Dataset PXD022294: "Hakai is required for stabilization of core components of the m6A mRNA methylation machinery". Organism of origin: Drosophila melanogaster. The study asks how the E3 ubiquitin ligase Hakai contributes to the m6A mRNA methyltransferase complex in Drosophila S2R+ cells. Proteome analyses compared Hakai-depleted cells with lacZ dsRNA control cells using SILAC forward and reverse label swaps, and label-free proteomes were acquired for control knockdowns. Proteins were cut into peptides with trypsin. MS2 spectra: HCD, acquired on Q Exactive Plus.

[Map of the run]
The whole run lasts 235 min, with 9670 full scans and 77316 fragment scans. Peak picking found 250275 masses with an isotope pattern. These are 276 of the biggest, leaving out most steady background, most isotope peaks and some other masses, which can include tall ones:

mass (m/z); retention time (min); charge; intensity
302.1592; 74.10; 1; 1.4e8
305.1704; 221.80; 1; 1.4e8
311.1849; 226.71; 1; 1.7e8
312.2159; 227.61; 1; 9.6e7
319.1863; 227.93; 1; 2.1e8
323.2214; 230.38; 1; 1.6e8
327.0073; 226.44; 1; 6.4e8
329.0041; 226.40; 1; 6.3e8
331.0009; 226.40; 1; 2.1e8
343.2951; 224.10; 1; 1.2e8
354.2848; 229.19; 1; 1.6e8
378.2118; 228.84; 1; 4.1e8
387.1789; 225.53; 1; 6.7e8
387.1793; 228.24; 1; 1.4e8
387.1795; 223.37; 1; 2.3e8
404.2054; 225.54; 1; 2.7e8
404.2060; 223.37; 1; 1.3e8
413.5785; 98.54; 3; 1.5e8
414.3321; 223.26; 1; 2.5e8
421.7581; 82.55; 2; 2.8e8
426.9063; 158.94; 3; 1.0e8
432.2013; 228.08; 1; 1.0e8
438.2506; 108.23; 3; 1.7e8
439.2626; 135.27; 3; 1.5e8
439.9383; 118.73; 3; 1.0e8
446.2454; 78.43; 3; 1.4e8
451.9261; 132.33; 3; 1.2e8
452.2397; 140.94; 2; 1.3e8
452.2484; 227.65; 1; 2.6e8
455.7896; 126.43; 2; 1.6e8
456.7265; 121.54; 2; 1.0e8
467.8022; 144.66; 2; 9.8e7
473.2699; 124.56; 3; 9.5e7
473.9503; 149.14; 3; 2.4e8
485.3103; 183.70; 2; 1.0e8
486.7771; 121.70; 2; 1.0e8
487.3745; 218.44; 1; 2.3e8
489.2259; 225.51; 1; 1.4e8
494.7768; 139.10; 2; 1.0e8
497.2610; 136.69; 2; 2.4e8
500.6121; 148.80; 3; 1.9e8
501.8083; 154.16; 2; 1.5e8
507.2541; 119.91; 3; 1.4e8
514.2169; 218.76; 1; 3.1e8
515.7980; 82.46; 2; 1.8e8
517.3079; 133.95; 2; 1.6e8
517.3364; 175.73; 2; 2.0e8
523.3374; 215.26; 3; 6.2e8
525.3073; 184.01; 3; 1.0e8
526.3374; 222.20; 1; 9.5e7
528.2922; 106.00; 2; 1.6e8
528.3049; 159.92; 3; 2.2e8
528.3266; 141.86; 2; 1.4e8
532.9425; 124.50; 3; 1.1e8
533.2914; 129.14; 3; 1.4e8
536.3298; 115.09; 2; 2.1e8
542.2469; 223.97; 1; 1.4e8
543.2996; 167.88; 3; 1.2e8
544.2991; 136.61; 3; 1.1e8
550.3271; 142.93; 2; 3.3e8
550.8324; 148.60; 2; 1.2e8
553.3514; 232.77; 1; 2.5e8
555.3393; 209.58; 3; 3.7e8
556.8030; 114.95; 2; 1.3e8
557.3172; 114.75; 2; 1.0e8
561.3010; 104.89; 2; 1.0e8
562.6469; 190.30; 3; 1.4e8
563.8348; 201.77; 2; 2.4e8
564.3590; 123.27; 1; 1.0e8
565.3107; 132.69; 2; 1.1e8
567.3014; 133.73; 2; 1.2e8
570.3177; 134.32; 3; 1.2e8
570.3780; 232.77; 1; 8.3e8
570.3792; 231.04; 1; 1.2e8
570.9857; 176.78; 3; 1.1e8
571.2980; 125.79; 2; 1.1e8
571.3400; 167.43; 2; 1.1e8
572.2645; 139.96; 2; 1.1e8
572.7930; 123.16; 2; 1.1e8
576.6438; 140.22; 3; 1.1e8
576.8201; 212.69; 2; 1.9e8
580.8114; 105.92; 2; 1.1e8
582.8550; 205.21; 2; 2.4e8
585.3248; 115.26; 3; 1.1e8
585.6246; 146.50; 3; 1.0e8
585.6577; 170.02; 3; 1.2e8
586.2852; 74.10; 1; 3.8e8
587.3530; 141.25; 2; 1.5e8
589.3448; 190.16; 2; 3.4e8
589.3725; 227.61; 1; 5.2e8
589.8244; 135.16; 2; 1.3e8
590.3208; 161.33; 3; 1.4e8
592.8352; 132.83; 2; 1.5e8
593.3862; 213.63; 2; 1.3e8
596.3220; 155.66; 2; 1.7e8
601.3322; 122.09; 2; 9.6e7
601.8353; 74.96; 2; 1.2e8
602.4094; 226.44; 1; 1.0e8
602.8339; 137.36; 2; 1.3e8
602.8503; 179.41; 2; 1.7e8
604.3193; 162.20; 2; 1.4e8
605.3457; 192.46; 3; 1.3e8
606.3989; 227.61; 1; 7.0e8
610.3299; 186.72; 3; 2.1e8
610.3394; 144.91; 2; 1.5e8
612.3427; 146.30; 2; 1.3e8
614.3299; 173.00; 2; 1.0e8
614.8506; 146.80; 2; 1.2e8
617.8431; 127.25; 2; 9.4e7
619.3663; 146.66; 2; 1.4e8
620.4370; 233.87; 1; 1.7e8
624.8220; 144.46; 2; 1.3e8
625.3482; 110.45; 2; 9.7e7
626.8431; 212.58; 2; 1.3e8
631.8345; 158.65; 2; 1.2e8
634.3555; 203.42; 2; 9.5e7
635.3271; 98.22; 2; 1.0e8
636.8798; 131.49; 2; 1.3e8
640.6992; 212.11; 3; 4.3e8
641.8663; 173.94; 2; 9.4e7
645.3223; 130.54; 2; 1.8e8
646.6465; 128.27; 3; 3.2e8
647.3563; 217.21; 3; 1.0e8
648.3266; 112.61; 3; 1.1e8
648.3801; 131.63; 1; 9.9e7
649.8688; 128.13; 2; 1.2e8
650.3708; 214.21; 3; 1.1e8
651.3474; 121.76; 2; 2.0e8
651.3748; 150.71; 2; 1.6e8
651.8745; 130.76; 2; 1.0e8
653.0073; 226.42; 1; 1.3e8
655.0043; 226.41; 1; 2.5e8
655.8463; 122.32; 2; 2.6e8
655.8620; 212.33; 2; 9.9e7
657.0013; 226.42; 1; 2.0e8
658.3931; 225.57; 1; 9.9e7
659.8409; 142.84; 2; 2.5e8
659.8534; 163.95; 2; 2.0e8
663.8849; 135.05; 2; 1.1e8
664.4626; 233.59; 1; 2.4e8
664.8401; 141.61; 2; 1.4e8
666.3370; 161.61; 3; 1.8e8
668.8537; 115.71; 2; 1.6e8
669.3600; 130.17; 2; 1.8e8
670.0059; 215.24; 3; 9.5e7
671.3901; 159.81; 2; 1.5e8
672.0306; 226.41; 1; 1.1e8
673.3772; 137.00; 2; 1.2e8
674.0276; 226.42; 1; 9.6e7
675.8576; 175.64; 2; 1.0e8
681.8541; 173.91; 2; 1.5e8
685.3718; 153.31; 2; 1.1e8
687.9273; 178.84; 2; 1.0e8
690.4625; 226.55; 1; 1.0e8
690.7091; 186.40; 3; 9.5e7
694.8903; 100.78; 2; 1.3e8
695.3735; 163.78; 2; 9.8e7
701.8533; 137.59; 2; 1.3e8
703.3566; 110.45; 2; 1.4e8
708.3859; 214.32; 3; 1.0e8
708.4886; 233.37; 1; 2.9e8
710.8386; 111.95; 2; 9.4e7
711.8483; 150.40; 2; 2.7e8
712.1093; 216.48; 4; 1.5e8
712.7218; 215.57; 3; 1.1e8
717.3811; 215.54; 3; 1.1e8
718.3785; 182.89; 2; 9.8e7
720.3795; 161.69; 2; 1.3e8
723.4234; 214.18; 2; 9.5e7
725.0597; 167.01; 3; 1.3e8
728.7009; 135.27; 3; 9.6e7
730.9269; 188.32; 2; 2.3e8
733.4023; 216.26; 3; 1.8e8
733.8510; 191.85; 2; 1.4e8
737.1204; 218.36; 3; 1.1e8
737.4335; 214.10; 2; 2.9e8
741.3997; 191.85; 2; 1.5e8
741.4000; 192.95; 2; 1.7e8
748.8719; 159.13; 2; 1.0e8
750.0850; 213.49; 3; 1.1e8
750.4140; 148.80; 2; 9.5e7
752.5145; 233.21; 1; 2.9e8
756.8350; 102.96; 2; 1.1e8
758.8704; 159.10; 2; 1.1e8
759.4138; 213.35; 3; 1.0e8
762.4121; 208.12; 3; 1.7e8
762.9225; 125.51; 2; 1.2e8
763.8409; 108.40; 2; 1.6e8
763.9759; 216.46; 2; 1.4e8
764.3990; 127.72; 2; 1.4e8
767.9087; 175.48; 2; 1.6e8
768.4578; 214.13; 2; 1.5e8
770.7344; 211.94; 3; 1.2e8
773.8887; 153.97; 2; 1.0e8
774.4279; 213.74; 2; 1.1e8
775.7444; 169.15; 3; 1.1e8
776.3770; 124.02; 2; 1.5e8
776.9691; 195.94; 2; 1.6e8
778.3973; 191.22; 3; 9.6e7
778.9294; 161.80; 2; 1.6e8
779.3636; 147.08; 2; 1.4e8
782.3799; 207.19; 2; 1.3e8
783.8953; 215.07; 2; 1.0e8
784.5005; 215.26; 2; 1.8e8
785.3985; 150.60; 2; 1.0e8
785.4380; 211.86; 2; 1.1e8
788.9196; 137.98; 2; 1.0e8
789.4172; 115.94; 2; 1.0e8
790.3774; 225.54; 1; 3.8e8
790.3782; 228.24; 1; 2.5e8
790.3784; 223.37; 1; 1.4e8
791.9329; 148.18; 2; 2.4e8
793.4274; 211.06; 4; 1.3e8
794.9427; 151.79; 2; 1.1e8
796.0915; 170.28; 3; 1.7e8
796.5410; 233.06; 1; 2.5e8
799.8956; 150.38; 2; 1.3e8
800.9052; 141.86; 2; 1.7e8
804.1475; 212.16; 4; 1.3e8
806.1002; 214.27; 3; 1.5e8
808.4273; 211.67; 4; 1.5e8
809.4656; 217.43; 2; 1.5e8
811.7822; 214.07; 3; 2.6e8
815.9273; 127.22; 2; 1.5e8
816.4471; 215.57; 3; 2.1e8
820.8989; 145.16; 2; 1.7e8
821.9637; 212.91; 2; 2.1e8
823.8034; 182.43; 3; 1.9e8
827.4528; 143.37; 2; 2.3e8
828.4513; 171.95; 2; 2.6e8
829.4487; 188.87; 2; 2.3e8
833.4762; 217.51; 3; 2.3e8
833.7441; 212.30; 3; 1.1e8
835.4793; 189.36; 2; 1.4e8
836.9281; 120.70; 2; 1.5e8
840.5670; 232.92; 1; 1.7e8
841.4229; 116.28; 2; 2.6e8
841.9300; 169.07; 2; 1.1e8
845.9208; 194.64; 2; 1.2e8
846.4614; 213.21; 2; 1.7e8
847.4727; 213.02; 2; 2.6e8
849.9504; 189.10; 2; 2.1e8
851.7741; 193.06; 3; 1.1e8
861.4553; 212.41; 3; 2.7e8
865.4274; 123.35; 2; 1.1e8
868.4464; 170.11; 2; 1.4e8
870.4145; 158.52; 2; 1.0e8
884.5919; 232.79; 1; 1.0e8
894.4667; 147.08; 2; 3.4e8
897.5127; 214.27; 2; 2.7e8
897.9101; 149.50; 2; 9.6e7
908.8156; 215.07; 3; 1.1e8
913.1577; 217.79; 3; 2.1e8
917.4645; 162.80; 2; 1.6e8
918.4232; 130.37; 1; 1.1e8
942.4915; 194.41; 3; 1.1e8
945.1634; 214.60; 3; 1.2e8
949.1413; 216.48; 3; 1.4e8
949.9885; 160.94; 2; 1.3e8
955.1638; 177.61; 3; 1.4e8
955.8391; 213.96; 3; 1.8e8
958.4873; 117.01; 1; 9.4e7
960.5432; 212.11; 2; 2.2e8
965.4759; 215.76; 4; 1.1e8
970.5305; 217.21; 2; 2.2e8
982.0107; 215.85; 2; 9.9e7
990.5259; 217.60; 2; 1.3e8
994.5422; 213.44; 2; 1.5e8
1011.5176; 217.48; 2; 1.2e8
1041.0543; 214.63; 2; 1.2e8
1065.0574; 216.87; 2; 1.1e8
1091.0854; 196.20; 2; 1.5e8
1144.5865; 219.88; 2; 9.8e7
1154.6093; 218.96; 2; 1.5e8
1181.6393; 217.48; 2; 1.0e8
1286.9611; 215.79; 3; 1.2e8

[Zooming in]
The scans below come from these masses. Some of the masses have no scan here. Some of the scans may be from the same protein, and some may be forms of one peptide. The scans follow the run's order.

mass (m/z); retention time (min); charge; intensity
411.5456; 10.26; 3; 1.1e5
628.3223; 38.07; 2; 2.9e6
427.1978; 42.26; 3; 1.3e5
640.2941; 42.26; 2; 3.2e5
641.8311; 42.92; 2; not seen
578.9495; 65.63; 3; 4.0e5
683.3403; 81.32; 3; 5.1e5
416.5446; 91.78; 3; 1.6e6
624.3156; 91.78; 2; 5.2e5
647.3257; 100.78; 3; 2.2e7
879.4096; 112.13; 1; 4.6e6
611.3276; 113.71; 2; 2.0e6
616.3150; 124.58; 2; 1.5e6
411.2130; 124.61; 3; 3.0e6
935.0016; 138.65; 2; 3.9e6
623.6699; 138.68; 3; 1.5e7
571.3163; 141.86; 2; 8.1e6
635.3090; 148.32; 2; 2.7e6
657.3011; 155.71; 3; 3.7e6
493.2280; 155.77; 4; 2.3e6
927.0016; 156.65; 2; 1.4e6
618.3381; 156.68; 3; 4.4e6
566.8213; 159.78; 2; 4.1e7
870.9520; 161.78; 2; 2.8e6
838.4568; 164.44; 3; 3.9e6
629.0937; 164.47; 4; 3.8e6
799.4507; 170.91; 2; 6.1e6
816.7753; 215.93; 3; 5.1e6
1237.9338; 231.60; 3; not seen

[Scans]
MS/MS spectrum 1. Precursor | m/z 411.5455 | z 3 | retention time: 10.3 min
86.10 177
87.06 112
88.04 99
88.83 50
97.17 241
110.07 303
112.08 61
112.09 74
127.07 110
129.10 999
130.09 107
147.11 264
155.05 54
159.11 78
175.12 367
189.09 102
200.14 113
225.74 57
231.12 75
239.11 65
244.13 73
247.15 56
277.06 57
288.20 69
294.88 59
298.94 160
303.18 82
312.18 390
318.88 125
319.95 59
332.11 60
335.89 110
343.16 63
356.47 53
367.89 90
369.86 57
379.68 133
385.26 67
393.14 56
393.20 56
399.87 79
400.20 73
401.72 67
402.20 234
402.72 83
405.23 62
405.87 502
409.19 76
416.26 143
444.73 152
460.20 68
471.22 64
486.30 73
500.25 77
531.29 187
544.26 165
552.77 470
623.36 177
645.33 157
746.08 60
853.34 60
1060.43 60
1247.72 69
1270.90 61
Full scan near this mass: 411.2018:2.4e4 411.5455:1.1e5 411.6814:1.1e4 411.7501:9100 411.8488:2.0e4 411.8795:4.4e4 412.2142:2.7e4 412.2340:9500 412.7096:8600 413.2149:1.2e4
Assignments: 175.12: y1, 288.20: y2, 416.26: y3, 531.29: y4, 645.33: y5, 444.73: y7^2, 552.77: y9^2, 460.20: b4, 409.19: b7^2, 500.25: y8-H2O^2, 544.26: y9-NH3^2, 343.16: b6-NH3^2, 405.87: prec-NH3^3, 332.11: SED internal, 471.22: NDQI internal, 86.10: immonium L/I, 87.06: immonium N, 88.04: immonium D, 112.09: immonium R-NH3
Call: KSEDKNDQIR
Estimated confidence: 0.99
Protein: Zinc finger CCCH domain-containing protein 14 (Q500Y6)

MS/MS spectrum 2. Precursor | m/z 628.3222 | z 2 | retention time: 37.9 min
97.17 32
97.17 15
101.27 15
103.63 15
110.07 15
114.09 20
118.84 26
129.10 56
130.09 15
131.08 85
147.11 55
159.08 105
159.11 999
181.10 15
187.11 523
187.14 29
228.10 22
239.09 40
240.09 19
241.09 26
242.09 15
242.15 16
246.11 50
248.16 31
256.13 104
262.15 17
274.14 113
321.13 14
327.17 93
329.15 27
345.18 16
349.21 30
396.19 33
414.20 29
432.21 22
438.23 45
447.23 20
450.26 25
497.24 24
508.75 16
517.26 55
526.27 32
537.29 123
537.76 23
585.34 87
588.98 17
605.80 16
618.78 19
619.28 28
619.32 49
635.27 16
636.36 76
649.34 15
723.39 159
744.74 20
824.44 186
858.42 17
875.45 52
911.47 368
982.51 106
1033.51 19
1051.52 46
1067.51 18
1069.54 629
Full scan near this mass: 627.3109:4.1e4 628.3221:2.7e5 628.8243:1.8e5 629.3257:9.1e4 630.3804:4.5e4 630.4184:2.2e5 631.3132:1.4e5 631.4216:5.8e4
Assignments: 147.11: y1, 248.16: y2, 349.21: y3, 450.26: y4, 537.29: y5, 636.36: y6, 723.39: y7, 824.44: y8, 911.47: y9, 982.51: y10, 1069.54: y11, 187.11: b2, 274.14: b3, 345.18: b4, 432.21: b5, 129.10: y1-H2O, 130.09: y1-NH3, 447.23: y9-H2O^2, 1051.52: y11-H2O, 526.27: y11-H2O^2, 256.13: b3-H2O, 327.17: b4-H2O, 414.20: b5-H2O, 159.11: a2, 619.32: prec-H2O^2, 131.08: SA-CO internal, 159.08: SA internal, 228.10: SAS-H2O internal, 246.11: SAS internal
Call: SVSASTSVSTTTK
Estimated confidence: 0.99
Protein: Zinc finger CCCH domain-containing protein 14 (Q500Y6)

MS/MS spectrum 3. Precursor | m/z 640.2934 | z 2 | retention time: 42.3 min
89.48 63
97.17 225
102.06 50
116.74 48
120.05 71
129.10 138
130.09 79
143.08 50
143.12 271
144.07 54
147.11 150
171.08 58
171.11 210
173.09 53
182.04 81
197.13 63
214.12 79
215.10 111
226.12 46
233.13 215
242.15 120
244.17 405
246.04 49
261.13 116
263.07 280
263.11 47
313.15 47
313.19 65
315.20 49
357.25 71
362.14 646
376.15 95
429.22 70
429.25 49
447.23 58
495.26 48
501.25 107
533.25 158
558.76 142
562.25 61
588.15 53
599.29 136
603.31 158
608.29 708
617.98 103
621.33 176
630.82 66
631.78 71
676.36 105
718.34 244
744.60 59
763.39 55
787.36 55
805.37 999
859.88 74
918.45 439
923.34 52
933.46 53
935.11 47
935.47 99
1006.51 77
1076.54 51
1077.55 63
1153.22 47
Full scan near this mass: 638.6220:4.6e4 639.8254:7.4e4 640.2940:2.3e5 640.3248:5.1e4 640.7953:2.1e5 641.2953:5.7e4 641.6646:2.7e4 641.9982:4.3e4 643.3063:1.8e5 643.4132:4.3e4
Assignments: 147.11: y1, 244.17: y2, 315.20: y3, 429.25: y4, 603.31: y6, 718.34: y7, 805.37: y8, 918.45: y9, 533.25: y10^2, 215.10: b2, 362.14: b3, 562.25: b5, 129.10: y1-H2O, 130.09: y1-NH3, 787.36: y8-H2O, 501.25: y10-CH4SO^2, 608.29: prec-CH4SO^2, 631.78: prec-NH3^2, 233.13: M[Oxidation]L-CO internal, 261.13: M[Oxidation]L internal, 263.07: DM[Oxidation] internal, 376.15: DM[Oxidation]L internal
Call: VDM[Oxidation]LSDSSNAPK
Estimated confidence: 0.99
Protein: Not1, isoform C (Not1, A8DY81)

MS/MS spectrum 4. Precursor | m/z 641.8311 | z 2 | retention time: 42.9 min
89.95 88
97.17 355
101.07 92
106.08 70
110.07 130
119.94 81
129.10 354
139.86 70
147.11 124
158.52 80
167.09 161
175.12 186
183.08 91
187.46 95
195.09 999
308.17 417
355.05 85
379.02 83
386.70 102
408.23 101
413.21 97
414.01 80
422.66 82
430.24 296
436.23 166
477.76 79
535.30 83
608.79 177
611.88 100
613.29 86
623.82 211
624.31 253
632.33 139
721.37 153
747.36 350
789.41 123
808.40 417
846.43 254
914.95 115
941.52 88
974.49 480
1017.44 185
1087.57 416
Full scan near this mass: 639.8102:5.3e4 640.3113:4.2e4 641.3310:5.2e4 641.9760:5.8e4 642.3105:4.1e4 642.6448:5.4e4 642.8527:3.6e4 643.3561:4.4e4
Assignments: 175.12: y1, 430.24: y4, 747.36: y7, 846.43: y8, 974.49: y9, 1087.57: y10, 195.09: b2, 308.17: b3, 436.23: b4, 535.30: b5, 413.21: y4-NH3, 167.09: a2, 408.23: a4, 101.07: immonium Q, 110.07: immonium H
Call: GHLQVTSEPGTR as its M+1 isotope
Estimated confidence: 0.99
Protein: Not1, isoform C (Not1, A8DY81)

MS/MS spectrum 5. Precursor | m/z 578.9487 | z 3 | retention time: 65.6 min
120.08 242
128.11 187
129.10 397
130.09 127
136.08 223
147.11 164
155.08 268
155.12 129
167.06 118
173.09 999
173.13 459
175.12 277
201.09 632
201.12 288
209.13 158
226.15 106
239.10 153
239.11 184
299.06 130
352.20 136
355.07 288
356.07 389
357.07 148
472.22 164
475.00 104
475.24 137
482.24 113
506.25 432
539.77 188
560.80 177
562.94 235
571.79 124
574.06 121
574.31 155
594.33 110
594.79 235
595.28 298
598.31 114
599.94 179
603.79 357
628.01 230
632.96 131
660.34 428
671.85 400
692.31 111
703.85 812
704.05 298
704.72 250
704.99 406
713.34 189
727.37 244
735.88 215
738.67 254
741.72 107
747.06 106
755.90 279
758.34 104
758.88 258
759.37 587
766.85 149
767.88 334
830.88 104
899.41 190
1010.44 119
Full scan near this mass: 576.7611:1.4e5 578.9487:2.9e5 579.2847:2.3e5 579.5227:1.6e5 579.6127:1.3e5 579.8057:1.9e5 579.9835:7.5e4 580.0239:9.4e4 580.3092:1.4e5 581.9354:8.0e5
Assignments: 175.12: y1, 209.13: y3^2, 475.24: y7^2, 539.77: y8^2, 603.79: y9^2, 660.34: y10^2, 703.85: y11^2, 767.88: y12^2, 201.09: b2, 595.28: b10^2, 571.79: y9-CH4SO^2, 594.79: y9-H2O^2, 671.85: y11-CH4SO^2, 735.88: y12-CH4SO^2, 758.88: y12-H2O^2, 759.37: y12-NH3^2, 173.09: a2
Call: AEQSLQEM[Oxidation]QKELER
Estimated confidence: 0.99
Protein: Stromal interaction molecule homolog (Stim, P83094)

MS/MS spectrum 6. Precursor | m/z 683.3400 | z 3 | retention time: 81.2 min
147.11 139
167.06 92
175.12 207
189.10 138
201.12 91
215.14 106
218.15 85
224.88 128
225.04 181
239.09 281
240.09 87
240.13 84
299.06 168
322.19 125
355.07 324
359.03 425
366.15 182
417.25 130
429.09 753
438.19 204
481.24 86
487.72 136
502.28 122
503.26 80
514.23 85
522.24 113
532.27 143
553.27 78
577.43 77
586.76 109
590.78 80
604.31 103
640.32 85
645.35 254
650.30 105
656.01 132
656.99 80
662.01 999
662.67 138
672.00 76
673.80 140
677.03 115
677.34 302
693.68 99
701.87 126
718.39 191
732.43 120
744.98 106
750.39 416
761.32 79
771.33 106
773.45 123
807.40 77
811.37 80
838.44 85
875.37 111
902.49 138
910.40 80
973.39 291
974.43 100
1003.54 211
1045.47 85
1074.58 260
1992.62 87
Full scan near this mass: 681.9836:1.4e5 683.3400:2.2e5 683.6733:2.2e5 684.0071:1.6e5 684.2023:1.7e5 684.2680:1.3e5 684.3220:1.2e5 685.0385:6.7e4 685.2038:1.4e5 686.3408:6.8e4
Assignments: 175.12: y1, 417.25: y3, 532.27: y4, 645.35: y5, 773.45: y6, 902.49: y7, 1003.54: y8, 502.28: y8^2, 1074.58: y9, 761.32: b6, 875.37: b7, 438.19: b7^2, 974.43: b8, 487.72: b8^2, 1045.47: b9, 811.37: b7-CH4SO, 662.01: prec-CH4SO^3, 677.34: prec-H2O^3
Call: ARM[Oxidation]EQENVATEKLDLER
Estimated confidence: 0.99
Protein: Stromal interaction molecule homolog (Stim, P83094)

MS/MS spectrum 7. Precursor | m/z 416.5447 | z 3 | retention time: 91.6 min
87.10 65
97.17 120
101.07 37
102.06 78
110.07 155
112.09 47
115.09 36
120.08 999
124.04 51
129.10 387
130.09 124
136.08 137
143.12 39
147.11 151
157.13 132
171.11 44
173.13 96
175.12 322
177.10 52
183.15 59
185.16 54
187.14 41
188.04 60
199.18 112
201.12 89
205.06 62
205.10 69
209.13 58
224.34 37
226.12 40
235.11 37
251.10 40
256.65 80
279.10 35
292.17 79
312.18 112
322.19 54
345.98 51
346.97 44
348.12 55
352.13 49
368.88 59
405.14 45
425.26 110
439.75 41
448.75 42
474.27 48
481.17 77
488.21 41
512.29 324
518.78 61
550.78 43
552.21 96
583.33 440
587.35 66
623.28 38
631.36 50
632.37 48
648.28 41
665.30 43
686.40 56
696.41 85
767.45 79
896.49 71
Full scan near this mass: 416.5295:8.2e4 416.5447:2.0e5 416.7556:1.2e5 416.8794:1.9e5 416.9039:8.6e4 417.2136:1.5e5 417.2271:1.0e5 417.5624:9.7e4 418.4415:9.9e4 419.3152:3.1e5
Assignments: 175.12: y1, 312.18: y2, 425.26: y3, 512.29: y4, 256.65: y4^2, 583.33: y5, 292.17: y5^2, 696.41: y6, 767.45: y7, 896.49: y8, 448.75: y8^2, 550.78: y10^2, 205.10: b2, 352.13: b3, 481.17: b4, 552.21: b5, 665.30: b6, 439.75: y8-H2O^2, 518.78: y10-CH4SO^2, 488.21: b5-CH4SO, 177.10: a2, 173.13: SL-CO internal, 201.12: SL internal, 205.06: GM[Oxidation] internal, 348.12: M[Oxidation]EA internal, 405.14: GM[Oxidation]EA internal, 102.06: immonium E, 110.07: immonium H, 112.09: immonium R-NH3, 120.08: immonium F
Call: FGM[Oxidation]EAIASLHR
Estimated confidence: 0.99
Protein: Stromal interaction molecule homolog (Stim, P83094)

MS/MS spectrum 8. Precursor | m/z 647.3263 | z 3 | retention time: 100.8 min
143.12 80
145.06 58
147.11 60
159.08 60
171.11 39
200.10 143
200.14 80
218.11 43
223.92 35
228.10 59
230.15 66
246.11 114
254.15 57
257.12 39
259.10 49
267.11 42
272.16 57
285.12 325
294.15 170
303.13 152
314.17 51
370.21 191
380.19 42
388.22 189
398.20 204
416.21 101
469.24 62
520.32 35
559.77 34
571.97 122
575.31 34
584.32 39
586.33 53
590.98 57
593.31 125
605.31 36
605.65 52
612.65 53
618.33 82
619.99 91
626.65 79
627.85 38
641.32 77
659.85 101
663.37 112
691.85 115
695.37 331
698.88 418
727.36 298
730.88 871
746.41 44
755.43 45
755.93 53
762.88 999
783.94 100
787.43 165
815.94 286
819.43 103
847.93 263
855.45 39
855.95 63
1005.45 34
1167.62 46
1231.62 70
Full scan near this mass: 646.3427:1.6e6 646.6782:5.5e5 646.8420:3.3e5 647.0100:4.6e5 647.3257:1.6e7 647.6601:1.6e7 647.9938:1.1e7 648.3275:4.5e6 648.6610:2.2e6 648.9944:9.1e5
Assignments: 147.11: y1, 294.15: y2, 520.32: y4, 746.41: y6, 691.85: y11^2, 727.36: y12^2, 762.88: y13^2, 819.43: y14^2, 847.93: y15^2, 145.06: b2, 246.11: b3, 303.13: b4, 416.21: b5, 230.15: y2-CH4SO, 659.85: y11-CH4SO^2, 695.37: y12-CH4SO^2, 730.88: y13-CH4SO^2, 787.43: y14-CH4SO^2, 815.94: y15-CH4SO^2, 228.10: b3-H2O, 285.12: b4-H2O, 398.20: b5-H2O, 469.24: b6-H2O, 218.11: a3, 388.22: a5, 641.32: prec-H2O^3, 143.12: GI-CO internal, 159.08: GT internal, 171.11: GI internal, 254.15: TGI-H2O internal, 272.16: TGI internal
Call: SGTGIAAM[Dioxidation]SVMRPELIM[Oxidation]K
Estimated confidence: 0.55
Other possibilities: SGTGIAAMSVM[Dioxidation]RPELIM[Oxidation]K, 0.30
Positional isomers that this scan does not fully resolve.
Protein: V-type proton ATPase 16 kDa proteolipid subunit c (Vha16-1, P23380)

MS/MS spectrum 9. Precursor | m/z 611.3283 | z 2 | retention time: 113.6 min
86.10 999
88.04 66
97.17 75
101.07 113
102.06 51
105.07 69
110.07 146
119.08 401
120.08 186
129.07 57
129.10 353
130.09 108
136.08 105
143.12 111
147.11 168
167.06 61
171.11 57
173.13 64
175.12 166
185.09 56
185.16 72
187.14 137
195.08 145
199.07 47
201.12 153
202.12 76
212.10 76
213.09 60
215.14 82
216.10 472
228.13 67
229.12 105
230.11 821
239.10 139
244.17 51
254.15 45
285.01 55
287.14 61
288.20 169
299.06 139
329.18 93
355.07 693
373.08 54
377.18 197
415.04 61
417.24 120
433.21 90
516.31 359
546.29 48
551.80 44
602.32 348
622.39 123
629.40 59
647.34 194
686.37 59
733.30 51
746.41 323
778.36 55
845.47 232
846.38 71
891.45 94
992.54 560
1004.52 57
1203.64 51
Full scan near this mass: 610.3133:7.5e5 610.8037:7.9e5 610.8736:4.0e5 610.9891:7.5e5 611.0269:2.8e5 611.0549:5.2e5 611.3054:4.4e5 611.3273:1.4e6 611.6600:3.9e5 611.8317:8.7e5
Assignments: 147.11: y1, 433.21: y4, 546.29: y5, 647.34: y6, 746.41: y7, 845.47: y8, 992.54: y9, 230.11: b2, 377.18: b3, 129.10: y1-H2O, 130.09: y1-NH3, 551.80: y10-H2O^2, 212.10: b2-H2O, 213.09: b2-NH3, 202.12: a2, 602.32: prec-H2O^2, 173.13: VT-CO internal, 187.14: TL-CO internal, 201.12: VT internal, 215.14: TL internal, 228.13: LN internal, 329.18: TLN internal, 86.10: immonium L/I, 88.04: immonium D, 101.07: immonium Q, 120.08: immonium F
Call: TQFVVTLNGDK
Estimated confidence: 0.99
Protein: Zinc finger CCCH domain-containing protein 14 (Q500Y6)

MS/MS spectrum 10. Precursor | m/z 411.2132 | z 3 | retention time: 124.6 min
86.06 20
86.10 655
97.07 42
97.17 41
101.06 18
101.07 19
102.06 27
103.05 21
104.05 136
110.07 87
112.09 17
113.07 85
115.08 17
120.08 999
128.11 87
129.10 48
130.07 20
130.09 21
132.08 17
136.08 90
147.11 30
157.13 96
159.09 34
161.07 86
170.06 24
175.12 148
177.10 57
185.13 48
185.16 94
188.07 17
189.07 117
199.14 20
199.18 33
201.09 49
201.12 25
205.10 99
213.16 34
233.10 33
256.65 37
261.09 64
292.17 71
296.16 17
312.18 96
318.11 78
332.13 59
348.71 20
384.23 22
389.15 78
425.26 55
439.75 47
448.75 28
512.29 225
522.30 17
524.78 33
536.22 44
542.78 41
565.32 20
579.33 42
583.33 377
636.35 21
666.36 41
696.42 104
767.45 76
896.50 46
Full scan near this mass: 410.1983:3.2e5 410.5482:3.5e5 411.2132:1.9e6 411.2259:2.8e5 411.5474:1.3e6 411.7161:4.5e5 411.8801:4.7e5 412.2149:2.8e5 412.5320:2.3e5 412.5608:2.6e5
Relative to scan 7, the neutral mass is about 15.99 Da lighter. Shared peaks include scan 7's y4, y4^2, y5, y5^2, y6, y7, y8 and y8^2. Shifted by that mass, divided by the ion's charge: that scan's b5 to 536.22, y10^2 to 542.78.
Assignments: 175.12: y1, 312.18: y2, 425.26: y3, 512.29: y4, 256.65: y4^2, 583.33: y5, 292.17: y5^2, 696.42: y6, 348.71: y6^2, 767.45: y7, 384.23: y7^2, 896.50: y8, 448.75: y8^2, 542.78: y10^2, 205.10: b2, 536.22: b5, 565.32: y5-H2O, 439.75: y8-H2O^2, 177.10: a2, 157.13: AI-CO internal, 161.07: GM-CO internal, 185.13: AI internal, 189.07: GM internal, 201.09: EA internal, 201.12: SL internal, 233.10: ME-CO internal, 261.09: ME internal, 318.11: GME internal, 332.13: MEA internal, 389.15: GMEA internal, 86.10: immonium L/I, 102.06: immonium E, 104.05: immonium M, 110.07: immonium H, 112.09: immonium R-NH3, 120.08: immonium F
Call: FGMEAIASLHR
Estimated confidence: 0.99
Protein: Stromal interaction molecule homolog (Stim, P83094)

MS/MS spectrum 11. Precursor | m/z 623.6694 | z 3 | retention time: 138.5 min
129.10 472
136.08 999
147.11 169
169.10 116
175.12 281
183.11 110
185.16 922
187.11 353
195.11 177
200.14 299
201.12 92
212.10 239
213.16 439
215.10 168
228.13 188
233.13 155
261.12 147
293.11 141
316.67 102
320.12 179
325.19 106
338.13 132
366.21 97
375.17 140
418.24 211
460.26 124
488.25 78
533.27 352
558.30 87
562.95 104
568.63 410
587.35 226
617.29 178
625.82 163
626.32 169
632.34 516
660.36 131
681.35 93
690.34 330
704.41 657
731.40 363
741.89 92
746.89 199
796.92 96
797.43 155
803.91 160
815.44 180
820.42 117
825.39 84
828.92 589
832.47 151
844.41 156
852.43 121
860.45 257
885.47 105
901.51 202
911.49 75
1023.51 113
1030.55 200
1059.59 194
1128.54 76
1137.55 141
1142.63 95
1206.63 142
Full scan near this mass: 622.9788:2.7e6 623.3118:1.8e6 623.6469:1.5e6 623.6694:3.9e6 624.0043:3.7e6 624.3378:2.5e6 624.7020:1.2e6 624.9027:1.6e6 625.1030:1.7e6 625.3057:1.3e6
Assignments: 147.11: y1, 704.41: y6, 832.47: y7, 1059.59: y9, 1206.63: y10, 660.36: y11^2, 741.89: y12^2, 828.92: y14^2, 885.47: y15^2, 213.16: b2, 129.10: y1-H2O, 815.44: y7-NH3, 1142.63: y10-CH4SO, 796.92: y14-CH4SO^2, 820.42: y14-NH3^2, 185.16: a2, 320.12: SSY-H2O internal, 338.13: SSY internal, 558.30: PANFK internal, 136.08: immonium Y, 797.43: y14-CH4SO^2 M+1
Call: VLSSYIM[Oxidation]NIQPANFKK
Estimated confidence: 0.99
Protein: Not1, isoform C (Not1, A8DY81)
Looks chimeric with: YPNIELNYEVVDKDR (3+, m/z 622.98): 175.12: y1, 261.12: b2, 375.17: b3, 418.24: y3, 488.25: b4, 533.27: y4, 617.29: b5, 632.34: y5, 731.40: y6, 860.45: y7, 1023.51: y8, 1137.55: y9

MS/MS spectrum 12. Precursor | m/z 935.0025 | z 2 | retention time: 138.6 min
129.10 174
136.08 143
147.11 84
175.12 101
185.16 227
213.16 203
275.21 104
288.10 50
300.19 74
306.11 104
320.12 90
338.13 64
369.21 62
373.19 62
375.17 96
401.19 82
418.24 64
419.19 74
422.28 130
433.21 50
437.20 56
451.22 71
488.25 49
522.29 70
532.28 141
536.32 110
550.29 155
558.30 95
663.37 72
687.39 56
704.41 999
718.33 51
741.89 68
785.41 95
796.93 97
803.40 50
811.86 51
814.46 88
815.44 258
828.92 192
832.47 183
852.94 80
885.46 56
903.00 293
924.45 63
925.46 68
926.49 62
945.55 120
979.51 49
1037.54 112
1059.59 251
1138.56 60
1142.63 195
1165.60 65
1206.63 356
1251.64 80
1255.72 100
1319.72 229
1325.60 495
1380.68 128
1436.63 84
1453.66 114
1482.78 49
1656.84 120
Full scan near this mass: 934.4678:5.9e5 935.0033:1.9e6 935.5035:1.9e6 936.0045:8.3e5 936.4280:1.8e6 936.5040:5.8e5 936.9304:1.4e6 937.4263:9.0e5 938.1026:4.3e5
Same neutral mass as scan 11, at another charge and at about the same time. Recurring here: that scan's y1, y6, y7, y9, y10, y12^2, y14^2 and y15^2.
Assignments: 147.11: y1, 275.21: y2, 422.28: y3, 536.32: y4, 704.41: y6, 832.47: y7, 945.55: y8, 1059.59: y9, 1206.63: y10, 1319.72: y11, 1482.78: y12, 741.89: y12^2, 785.41: y13^2, 1656.84: y14, 828.92: y14^2, 885.46: y15^2, 213.16: b2, 300.19: b3, 550.29: b5, 663.37: b6, 924.45: b8, 1037.54: b9, 1165.60: b10, 129.10: y1-H2O, 687.39: y6-NH3, 815.44: y7-NH3, 1142.63: y10-CH4SO, 1255.72: y11-CH4SO, 796.93: y14-CH4SO^2, 369.21: b4-H2O, 532.28: b5-H2O, 852.94: b15-H2O^2, 185.16: a2, 522.29: a5, 903.00: prec-CH4SO^2, 926.49: prec-NH3^2, 320.12: SSY-H2O internal, 338.13: SSY internal, 375.17: IM[Oxidation]N internal, 451.22: LSSY internal, 488.25: IM[Oxidation]NI internal, 558.30: PANFK internal, 136.08: immonium Y, 925.46: b8 M+1
Call: VLSSYIM[Oxidation]NIQPANFKK
Estimated confidence: 0.99
Protein: Not1, isoform C (Not1, A8DY81)

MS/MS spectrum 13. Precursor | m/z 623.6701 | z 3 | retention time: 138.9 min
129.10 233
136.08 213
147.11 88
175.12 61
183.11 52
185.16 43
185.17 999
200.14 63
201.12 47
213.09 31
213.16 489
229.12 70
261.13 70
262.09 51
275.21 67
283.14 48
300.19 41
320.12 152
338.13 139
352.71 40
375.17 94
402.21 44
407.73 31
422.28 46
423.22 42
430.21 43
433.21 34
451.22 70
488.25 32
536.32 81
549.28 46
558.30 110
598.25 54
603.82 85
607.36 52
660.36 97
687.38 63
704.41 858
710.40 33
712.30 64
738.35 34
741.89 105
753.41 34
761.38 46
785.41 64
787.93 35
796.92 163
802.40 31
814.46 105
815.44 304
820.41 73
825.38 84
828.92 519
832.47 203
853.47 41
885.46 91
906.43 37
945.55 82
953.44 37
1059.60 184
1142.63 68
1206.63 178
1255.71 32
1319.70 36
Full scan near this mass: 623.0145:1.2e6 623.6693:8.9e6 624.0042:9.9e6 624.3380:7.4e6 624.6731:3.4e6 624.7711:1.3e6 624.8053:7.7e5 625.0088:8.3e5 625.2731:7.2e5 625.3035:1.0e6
Same neutral mass as scan 12, in a different charge state and at about the same time. The peaks in common include scan 12's y8, y9, y10, y11, y12^2, y13^2, y14^2 and y15^2.
Assignments: 147.11: y1, 275.21: y2, 422.28: y3, 536.32: y4, 607.36: y5, 704.41: y6, 352.71: y6^2, 832.47: y7, 945.55: y8, 1059.60: y9, 1206.63: y10, 603.82: y10^2, 1319.70: y11, 660.36: y11^2, 741.89: y12^2, 785.41: y13^2, 828.92: y14^2, 885.46: y15^2, 213.16: b2, 300.19: b3, 129.10: y1-H2O, 687.38: y6-NH3, 815.44: y7-NH3, 1142.63: y10-CH4SO, 1255.71: y11-CH4SO, 753.41: y13-CH4SO^2, 796.92: y14-CH4SO^2, 820.41: y14-NH3^2, 853.47: y15-CH4SO^2, 906.43: b8-H2O, 185.17: a2, 183.11: LS-H2O internal, 201.12: LS internal, 261.13: IM[Oxidation] internal, 262.09: M[Oxidation]N internal, 283.14: PAN internal, 320.12: SSY-H2O internal, 338.13: SSY internal, 375.17: IM[Oxidation]N internal, 430.21: PANF internal, 451.22: LSSY internal, 488.25: IM[Oxidation]NI internal, 558.30: PANFK internal, 136.08: immonium Y
Call: VLSSYIM[Oxidation]NIQPANFKK
Estimated confidence: 0.99
Protein: Not1, isoform C (Not1, A8DY81)

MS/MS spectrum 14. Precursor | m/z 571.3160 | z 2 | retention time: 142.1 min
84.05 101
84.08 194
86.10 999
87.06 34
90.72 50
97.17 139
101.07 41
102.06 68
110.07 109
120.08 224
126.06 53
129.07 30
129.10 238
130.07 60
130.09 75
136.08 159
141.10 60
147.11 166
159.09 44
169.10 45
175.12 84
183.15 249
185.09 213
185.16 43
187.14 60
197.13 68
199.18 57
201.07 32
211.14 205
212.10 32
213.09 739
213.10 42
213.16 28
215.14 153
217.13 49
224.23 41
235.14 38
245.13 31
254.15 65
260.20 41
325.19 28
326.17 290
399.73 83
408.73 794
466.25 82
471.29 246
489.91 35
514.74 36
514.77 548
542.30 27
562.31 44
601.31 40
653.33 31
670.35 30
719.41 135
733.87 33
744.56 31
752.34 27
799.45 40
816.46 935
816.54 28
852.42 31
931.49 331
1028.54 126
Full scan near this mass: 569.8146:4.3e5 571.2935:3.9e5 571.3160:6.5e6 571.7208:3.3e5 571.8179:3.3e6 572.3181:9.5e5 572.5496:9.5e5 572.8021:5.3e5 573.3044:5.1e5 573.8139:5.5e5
Assignments: 147.11: y1, 260.20: y2, 471.29: y4, 719.41: y6, 816.46: y7, 408.73: y7^2, 931.49: y8, 466.25: y8^2, 1028.54: y9, 514.77: y9^2, 211.14: b2, 326.17: b3, 129.10: y1-H2O, 130.09: y1-NH3, 399.73: y7-H2O^2, 653.33: b6-H2O, 183.15: a2, 562.31: prec-H2O^2, 185.09: PD-CO internal, 212.10: PN internal, 213.09: PD internal, 217.13: PF-CO internal, 245.13: PF internal, 325.19: PNL internal, 670.35: PFTPNL internal, 84.08: immonium K-NH3, 86.10: immonium L/I, 87.06: immonium N, 120.08: immonium F
Call: LPDPFTPNLK
Estimated confidence: 0.99
Protein: Not1, isoform C (Not1, A8DY81)

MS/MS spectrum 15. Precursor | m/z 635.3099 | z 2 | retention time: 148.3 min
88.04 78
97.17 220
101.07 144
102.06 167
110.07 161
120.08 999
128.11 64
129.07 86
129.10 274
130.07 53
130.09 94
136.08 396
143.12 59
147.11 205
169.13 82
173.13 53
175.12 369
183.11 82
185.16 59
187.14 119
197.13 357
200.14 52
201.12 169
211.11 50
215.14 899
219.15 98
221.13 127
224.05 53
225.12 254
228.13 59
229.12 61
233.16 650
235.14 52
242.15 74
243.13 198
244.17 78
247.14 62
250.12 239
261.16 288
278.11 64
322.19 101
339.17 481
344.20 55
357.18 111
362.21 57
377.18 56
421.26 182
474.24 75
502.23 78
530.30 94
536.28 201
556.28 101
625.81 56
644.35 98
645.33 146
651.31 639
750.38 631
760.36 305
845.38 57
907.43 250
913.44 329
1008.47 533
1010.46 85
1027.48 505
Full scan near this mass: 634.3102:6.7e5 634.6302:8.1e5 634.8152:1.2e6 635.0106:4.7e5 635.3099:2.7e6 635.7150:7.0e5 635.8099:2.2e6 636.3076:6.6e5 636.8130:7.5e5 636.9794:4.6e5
Assignments: 175.12: y1, 322.19: y2, 421.26: y3, 536.28: y4, 651.31: y5, 750.38: y6, 913.44: y7, 1027.48: y8, 243.13: b2, 357.18: b3, 1010.46: y8-NH3, 225.12: b2-H2O, 339.17: b3-H2O, 502.23: b4-H2O, 102.06: a1, 215.14: a2, 200.14: IN-CO internal, 219.15: VF-CO internal, 228.13: IN internal, 247.14: VF internal, 250.12: NY-CO internal, 278.11: NY internal, 377.18: NYV internal, 88.04: immonium D, 120.08: immonium F, 136.08: immonium Y
Call: EINYVDDVFR
Estimated confidence: 0.99
Protein: GM01209p (CG6479, Q95SF0)

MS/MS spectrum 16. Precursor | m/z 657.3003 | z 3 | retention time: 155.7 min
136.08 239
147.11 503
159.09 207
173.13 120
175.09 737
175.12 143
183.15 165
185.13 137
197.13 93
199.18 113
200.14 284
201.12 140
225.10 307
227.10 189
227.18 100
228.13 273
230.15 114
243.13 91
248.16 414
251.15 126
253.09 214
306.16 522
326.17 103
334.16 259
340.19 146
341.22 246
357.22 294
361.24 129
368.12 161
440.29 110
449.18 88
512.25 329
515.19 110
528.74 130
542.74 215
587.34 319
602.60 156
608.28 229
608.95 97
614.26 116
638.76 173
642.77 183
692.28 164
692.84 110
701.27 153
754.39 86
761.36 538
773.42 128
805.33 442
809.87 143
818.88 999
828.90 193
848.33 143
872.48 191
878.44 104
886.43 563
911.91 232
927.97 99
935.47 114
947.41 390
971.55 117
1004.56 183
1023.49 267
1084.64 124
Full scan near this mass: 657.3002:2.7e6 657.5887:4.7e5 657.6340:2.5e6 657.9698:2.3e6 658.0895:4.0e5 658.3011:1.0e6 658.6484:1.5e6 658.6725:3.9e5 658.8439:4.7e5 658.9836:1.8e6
Assignments: 147.11: y1, 248.16: y2, 361.24: y3, 587.34: y5, 886.43: y7, 1023.49: y8, 512.25: y8^2, 692.84: y11^2, 761.36: y12^2, 818.88: y13^2, 911.91: y14^2, 608.28: y14^3, 334.16: b2, 449.18: b3, 701.27: b5, 947.41: b7, 542.74: b8^2, 692.28: b10^2, 805.33: b12^2, 230.15: y2-H2O, 809.87: y13-H2O^2, 306.16: a2, 225.10: DH-CO internal, 227.10: PE internal, 243.13: EI internal, 253.09: DH internal, 340.19: PEI internal, 368.12: DHD internal, 515.19: DHDF internal, 159.09: immonium W
Call: FWDHDFVHC[Nethylmaleimide]APEITK
Estimated confidence: 0.99
Protein: Not1, isoform C (Not1, A8DY81)

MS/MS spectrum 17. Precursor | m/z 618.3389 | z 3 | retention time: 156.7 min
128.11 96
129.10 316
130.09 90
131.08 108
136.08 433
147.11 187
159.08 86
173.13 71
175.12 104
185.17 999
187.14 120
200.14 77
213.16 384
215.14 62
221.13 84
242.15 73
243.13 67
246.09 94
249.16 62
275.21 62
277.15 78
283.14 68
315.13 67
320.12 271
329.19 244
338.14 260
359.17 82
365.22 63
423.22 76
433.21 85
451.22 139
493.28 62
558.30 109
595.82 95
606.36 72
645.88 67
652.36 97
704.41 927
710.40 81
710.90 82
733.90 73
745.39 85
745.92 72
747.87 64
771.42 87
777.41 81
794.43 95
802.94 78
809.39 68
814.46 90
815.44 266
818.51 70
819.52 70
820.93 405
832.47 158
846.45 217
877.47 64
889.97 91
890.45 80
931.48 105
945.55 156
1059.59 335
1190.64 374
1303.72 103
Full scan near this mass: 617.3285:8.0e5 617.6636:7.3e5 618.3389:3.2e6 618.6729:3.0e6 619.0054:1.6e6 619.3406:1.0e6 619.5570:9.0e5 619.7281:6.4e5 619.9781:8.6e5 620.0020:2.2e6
Relative to scan 11, the neutral mass is about 15.99 Da lighter. Shared peaks include that scan's b2, y1, y6, y7 and y9. Moved by the same mass, divided by the ion's charge: that scan's y10 to 1190.64, y11^2 to 652.36, y12^2 to 733.90, y14^2 to 820.93, y15^2 to 877.47.
Assignments: 147.11: y1, 275.21: y2, 704.41: y6, 832.47: y7, 945.55: y8, 1059.59: y9, 1190.64: y10, 595.82: y10^2, 1303.72: y11, 652.36: y11^2, 733.90: y12^2, 777.41: y13^2, 820.93: y14^2, 877.47: y15^2, 213.16: b2, 129.10: y1-H2O, 130.09: y1-NH3, 815.44: y7-NH3, 890.45: b8-H2O, 185.17: a2, 242.15: IQ internal, 246.09: MN internal, 249.16: YI-CO internal, 277.15: YI internal, 283.14: PAN internal, 320.12: SSY-H2O internal, 338.14: SSY internal, 359.17: IMN internal, 451.22: LSSY internal, 558.30: PANFK internal, 136.08: immonium Y
Call: VLSSYIMNIQPANFKK
Estimated confidence: 0.99
Protein: Not1, isoform C (Not1, A8DY81)
Looks chimeric with: ASSNAEVDEKLVLQFAK (3+, m/z 616.99): 159.08: b2, 365.22: y3, 493.28: y4, 606.36: y5, 818.51: y7

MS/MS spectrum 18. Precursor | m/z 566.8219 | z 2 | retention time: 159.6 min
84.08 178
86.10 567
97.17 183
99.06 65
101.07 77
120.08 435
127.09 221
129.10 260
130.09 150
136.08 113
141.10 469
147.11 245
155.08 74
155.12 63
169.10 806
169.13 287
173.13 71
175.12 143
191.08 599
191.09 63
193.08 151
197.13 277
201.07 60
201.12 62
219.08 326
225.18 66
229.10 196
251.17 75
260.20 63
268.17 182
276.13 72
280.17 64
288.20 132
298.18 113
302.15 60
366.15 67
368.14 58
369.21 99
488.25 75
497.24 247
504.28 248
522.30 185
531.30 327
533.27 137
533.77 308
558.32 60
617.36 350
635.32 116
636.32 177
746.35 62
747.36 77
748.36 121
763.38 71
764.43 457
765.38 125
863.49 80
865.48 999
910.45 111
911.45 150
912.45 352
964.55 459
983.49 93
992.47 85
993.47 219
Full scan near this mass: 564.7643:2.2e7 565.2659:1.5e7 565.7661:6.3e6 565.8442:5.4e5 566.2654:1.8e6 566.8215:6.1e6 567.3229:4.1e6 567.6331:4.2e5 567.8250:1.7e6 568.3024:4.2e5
Assignments: 175.12: y1, 288.20: y2, 504.28: y4, 617.36: y5, 764.43: y6, 865.48: y7, 964.55: y8, 531.30: y9^2, 169.10: b2, 268.17: b3, 369.21: b4, 522.30: y9-H2O^2, 141.10: a2, 169.13: PV-CO internal, 173.13: VT-CO internal, 197.13: PV internal, 201.12: VT internal, 280.17: PVT-H2O internal, 298.18: PVT internal, 86.10: immonium L/I, 120.08: immonium F
Call: APVTFLSELR
Estimated confidence: 0.99
Protein: Not1, isoform C (Not1, A8DY81)

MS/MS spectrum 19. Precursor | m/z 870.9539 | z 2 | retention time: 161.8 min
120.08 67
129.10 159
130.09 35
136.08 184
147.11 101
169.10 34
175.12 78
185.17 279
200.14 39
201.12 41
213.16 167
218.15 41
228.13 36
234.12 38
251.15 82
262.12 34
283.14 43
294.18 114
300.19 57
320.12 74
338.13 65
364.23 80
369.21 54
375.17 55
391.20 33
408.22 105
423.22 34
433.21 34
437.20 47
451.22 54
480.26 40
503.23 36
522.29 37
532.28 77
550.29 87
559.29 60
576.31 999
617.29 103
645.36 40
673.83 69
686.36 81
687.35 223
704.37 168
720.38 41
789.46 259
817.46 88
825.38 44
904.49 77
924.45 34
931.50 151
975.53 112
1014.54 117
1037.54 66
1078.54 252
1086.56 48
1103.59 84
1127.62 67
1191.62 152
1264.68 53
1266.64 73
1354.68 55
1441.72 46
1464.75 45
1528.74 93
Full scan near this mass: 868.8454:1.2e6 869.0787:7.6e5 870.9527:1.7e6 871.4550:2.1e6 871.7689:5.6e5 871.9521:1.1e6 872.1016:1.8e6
Compared with scan 11, the neutral mass is about 128.09 Da lighter. Recurring here: scan 11's b2 and y1. Shifted by that mass: scan 11's y6 to 576.31 (y5 here), y7 to 704.37 (y6 here), y9 to 931.50 (y8 here), y10 to 1078.54 (y9 here).
Assignments: 147.11: y1, 294.18: y2, 408.22: y3, 576.31: y5, 704.37: y6, 817.46: y7, 931.50: y8, 1078.54: y9, 1191.62: y10, 1354.68: y11, 1441.72: y12, 1528.74: y13, 213.16: b2, 300.19: b3, 550.29: b5, 924.45: b8, 1037.54: b9, 129.10: y1-H2O, 130.09: y1-NH3, 391.20: y3-NH3, 559.29: y5-NH3, 687.35: y6-NH3, 1014.54: y9-CH4SO, 1127.62: y10-CH4SO, 1464.75: y13-CH4SO, 369.21: b4-H2O, 532.28: b5-H2O, 645.36: b6-H2O, 185.17: a2, 522.29: a5, 169.10: PA internal, 200.14: NI-CO internal, 201.12: LS internal, 228.13: NI internal, 234.12: NF-CO internal, 262.12: NF internal, 283.14: PAN internal, 320.12: SSY-H2O internal, 338.13: SSY internal, 375.17: IM[Oxidation]N internal, 451.22: LSSY internal, 503.23: M[Oxidation]NIQ internal, 120.08: immonium F, 136.08: immonium Y
Call: VLSSYIM[Oxidation]NIQPANFK
Estimated confidence: 0.99
Protein: Not1, isoform C (Not1, A8DY81)
Looks chimeric with: KTASYM[Oxidation]HGNLNLYQADPLVAFSR (3+, m/z 871.44): 175.12: y1, 480.26: y4, 789.46: y7, 904.49: y8, 975.53: y9, 1103.59: y10, 1266.64: y11

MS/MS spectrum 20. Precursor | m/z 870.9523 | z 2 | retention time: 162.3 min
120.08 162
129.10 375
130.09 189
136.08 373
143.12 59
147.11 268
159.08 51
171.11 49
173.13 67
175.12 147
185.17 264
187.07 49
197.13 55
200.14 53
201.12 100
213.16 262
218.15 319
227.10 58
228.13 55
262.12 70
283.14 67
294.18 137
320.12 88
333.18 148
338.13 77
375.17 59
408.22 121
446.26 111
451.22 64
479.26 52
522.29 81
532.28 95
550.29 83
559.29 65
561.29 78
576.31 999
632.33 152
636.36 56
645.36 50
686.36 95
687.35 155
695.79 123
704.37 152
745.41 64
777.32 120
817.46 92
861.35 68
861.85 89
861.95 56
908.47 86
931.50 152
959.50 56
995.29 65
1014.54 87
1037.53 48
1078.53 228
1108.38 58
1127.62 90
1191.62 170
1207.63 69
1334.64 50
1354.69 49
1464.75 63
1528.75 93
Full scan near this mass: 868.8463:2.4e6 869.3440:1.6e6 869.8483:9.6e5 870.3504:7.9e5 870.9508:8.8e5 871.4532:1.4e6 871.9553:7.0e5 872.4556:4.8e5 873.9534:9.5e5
Same precursor as scan 19 and at about the same time. The peaks in common include scan 19's y5, y6, y7, y8, y9, y10, y11 and y13.
Assignments: 147.11: y1, 294.18: y2, 408.22: y3, 479.26: y4, 576.31: y5, 704.37: y6, 817.46: y7, 931.50: y8, 1078.53: y9, 1191.62: y10, 1354.69: y11, 1528.75: y13, 213.16: b2, 550.29: b5, 1037.53: b9, 129.10: y1-H2O, 130.09: y1-NH3, 559.29: y5-NH3, 687.35: y6-NH3, 1014.54: y9-CH4SO, 1127.62: y10-CH4SO, 1464.75: y13-CH4SO, 532.28: b5-H2O, 645.36: b6-H2O, 185.17: a2, 522.29: a5, 861.95: prec-H2O^2, 173.13: LS-CO internal, 200.14: NI-CO internal, 201.12: LS internal, 228.13: NI internal, 262.12: NF internal, 283.14: PAN internal, 320.12: SSY-H2O internal, 338.13: SSY internal, 375.17: IM[Oxidation]N internal, 451.22: LSSY internal, 120.08: immonium F, 136.08: immonium Y
Call: VLSSYIM[Oxidation]NIQPANFK
Estimated confidence: 0.99
Protein: Not1, isoform C (Not1, A8DY81)

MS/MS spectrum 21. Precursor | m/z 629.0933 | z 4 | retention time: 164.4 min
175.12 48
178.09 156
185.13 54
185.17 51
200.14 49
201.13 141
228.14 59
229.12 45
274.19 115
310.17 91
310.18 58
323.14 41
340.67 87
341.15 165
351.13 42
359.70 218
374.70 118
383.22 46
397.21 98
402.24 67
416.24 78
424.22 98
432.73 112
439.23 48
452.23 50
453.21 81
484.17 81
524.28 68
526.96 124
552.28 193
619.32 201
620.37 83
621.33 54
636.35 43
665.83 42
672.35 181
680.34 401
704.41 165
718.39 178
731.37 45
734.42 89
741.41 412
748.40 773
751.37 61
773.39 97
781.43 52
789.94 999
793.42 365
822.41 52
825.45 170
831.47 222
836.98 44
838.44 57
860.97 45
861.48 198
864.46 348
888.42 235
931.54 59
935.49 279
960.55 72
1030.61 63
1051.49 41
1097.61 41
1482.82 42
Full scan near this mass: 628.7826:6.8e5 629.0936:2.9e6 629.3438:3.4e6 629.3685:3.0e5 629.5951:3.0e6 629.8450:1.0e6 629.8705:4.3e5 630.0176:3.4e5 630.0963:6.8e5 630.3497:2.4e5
Assignments: 424.22: y3, 748.40: y6, 374.70: y6^2, 861.48: y7, 960.55: y8, 1097.61: y9, 636.35: y11^2, 741.41: y13^2, 789.94: y14^2, 526.96: y14^3, 825.45: y15^2, 860.97: y16^2, 229.12: b2, 453.21: b4, 552.28: b5, 680.34: b6, 340.67: b6^2, 793.42: b7, 397.21: b7^2, 864.46: b8, 432.73: b8^2, 935.49: b9, 731.37: y6-NH3, 781.43: y14-NH3^2, 201.13: a2, 524.28: a5, 185.13: LA internal, 439.23: PVQN internal, 452.23: SHVQ internal, 619.32: PPLSSH internal
Call: DLSHVQLAAPPLSSHVIPVQNYK
Estimated confidence: 0.99
Protein: Zinc finger CCCH domain-containing protein 14 (Q500Y6)

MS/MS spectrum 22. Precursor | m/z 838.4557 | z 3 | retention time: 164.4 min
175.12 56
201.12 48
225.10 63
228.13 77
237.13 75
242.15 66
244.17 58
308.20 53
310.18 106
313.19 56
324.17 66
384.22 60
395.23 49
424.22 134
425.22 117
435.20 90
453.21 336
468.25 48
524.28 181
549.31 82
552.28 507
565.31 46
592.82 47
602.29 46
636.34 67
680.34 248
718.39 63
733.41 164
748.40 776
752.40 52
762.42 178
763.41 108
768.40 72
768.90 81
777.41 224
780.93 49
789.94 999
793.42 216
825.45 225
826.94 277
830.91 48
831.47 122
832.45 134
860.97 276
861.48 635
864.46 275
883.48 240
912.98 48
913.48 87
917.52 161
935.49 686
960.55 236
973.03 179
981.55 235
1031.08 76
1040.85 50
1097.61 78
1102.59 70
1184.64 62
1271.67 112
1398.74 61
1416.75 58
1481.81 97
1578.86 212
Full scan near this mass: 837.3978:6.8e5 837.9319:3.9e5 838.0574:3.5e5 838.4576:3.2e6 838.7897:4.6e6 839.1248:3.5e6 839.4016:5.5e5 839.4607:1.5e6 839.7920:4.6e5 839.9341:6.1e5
The same neutral mass as scan 21, at another charge and at about the same time. Shared peaks include that scan's y6, y7, y8, y9, y11^2, y14^2, y15^2 and y16^2.
Assignments: 310.18: y2, 424.22: y3, 748.40: y6, 861.48: y7, 960.55: y8, 1097.61: y9, 549.31: y9^2, 1184.64: y10, 592.82: y10^2, 1271.67: y11, 636.34: y11^2, 1481.81: y13, 1578.86: y14, 789.94: y14^2, 825.45: y15^2, 860.97: y16^2, 917.52: y17^2, 1031.08: y19^2, 733.41: y20^3, 762.42: y21^3, 453.21: b4, 552.28: b5, 680.34: b6, 793.42: b7, 864.46: b8, 935.49: b9, 468.25: b9^2, 565.31: b11^2, 1416.75: b14, 777.41: b15^2, 826.94: b16^2, 883.48: b17^2, 981.55: b19^2, 1102.59: b21^2, 780.93: y14-H2O^2, 435.20: b4-H2O, 1398.74: b14-H2O, 768.40: b15-H2O^2, 973.03: b19-NH3^2, 201.12: a2, 425.22: a4, 524.28: a5, 832.45: prec-H2O^3, 225.10: SH internal, 228.13: VQ internal, 237.13: HV internal, 242.15: QL internal, 308.20: PPL internal, 313.19: QLA internal, 324.17: SHV internal, 384.22: QLAA internal, 395.23: PPLS internal, 602.29: PVQNY internal, 768.90: b15-H2O^2 M+1
Call: DLSHVQLAAPPLSSHVIPVQNYK
Estimated confidence: 0.99
Protein: Zinc finger CCCH domain-containing protein 14 (Q500Y6)

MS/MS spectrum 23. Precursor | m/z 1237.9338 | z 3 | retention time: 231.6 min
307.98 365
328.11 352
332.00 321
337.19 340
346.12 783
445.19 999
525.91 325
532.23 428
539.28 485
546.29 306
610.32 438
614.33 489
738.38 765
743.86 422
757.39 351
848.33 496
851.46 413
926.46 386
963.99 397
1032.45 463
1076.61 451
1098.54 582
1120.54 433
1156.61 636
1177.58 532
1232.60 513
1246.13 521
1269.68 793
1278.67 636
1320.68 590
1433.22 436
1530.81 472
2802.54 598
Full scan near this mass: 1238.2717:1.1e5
Assignments: 539.28: y5, 610.32: y6, 738.38: y8, 851.46: y9, 1156.61: y12, 1269.68: y13, 1246.13: y26^2, 346.12: b3, 445.19: b4, 532.23: b5, 848.33: b8, 328.11: b3-H2O
Call: [Acetyl]-SSEVSSDNPIYGPFFGVM[Oxidation]GAASAIIFSALGAAYGTAK
Estimated confidence: 0.90
Protein: V-type proton ATPase 16 kDa proteolipid subunit c (Vha16-1, P23380)

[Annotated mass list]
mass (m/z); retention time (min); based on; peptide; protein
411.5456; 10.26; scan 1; KSEDKNDQIR; Zinc finger CCCH domain-containing protein 14 (Q500Y6)
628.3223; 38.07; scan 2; SVSASTSVSTTTK; Zinc finger CCCH domain-containing protein 14 (Q500Y6)
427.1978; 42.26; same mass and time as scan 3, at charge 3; VDM[Oxidation]LSDSSNAPK; Not1
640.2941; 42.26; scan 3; VDM[Oxidation]LSDSSNAPK; Not1
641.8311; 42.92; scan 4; GHLQVTSEPGTR as its M+1 isotope; Not1
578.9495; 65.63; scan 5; AEQSLQEM[Oxidation]QKELER; Stim
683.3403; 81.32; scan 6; ARM[Oxidation]EQENVATEKLDLER; Stim
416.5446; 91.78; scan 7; FGM[Oxidation]EAIASLHR; Stim
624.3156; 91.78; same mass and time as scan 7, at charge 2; FGM[Oxidation]EAIASLHR; Stim
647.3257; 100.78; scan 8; SGTGIAAM[Dioxidation]SVMRPELIM[Oxidation]K (site uncertain); Vha16-1
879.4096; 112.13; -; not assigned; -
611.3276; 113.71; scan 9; TQFVVTLNGDK; Zinc finger CCCH domain-containing protein 14 (Q500Y6)
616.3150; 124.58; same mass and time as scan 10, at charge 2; FGMEAIASLHR; Stim
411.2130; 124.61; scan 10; FGMEAIASLHR; Stim
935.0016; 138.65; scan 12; VLSSYIM[Oxidation]NIQPANFKK; Not1
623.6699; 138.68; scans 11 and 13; VLSSYIM[Oxidation]NIQPANFKK; Not1
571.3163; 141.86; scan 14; LPDPFTPNLK; Not1
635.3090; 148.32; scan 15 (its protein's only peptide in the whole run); EINYVDDVFR; GM01209p (Q95SF0) (rests on one peptide)
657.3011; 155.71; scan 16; FWDHDFVHC[Nethylmaleimide]APEITK; Not1
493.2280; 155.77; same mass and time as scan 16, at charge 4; FWDHDFVHC[Nethylmaleimide]APEITK; Not1
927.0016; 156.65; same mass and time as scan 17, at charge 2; VLSSYIMNIQPANFKK; Not1
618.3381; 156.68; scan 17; VLSSYIMNIQPANFKK; Not1
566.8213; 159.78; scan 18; APVTFLSELR; Not1
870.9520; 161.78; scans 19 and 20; VLSSYIM[Oxidation]NIQPANFK; Not1
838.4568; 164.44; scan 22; DLSHVQLAAPPLSSHVIPVQNYK; Zinc finger CCCH domain-containing protein 14 (Q500Y6)
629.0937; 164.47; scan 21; DLSHVQLAAPPLSSHVIPVQNYK; Zinc finger CCCH domain-containing protein 14 (Q500Y6)
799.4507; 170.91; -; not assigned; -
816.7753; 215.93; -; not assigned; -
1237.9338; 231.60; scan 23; [Acetyl]-SSEVSSDNPIYGPFFGVM[Oxidation]GAASAIIFSALGAAYGTAK; Vha16-1

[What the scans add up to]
- Scans 1, 2, 9, 21 and 22: 4 peptides of Zinc finger CCCH domain-containing protein 14 (Q500Y6). These scans cover residues 485-494, 591-601, 773-785 and 918-940 of its 1004 residues.
- Scans 3, 4, 11, 12, 13, 14, 16, 17, 18, 19 and 20: 7 peptides of Not1, isoform C (Not1, A8DY81). These scans cover residues 2260-2297, 2307-2328 and 2456-2470 of its 2505 residues.
- Scans 5, 6, 7 and 10: 3 peptides of Stromal interaction molecule homolog (Stim, P83094). These scans cover residues 142-152 and 334-364 of its 570 residues.
- Scans 8 and 23: 2 peptides of V-type proton ATPase 16 kDa proteolipid subunit c (Vha16-1, P23380). These scans cover residues 2-56 of its 159 residues.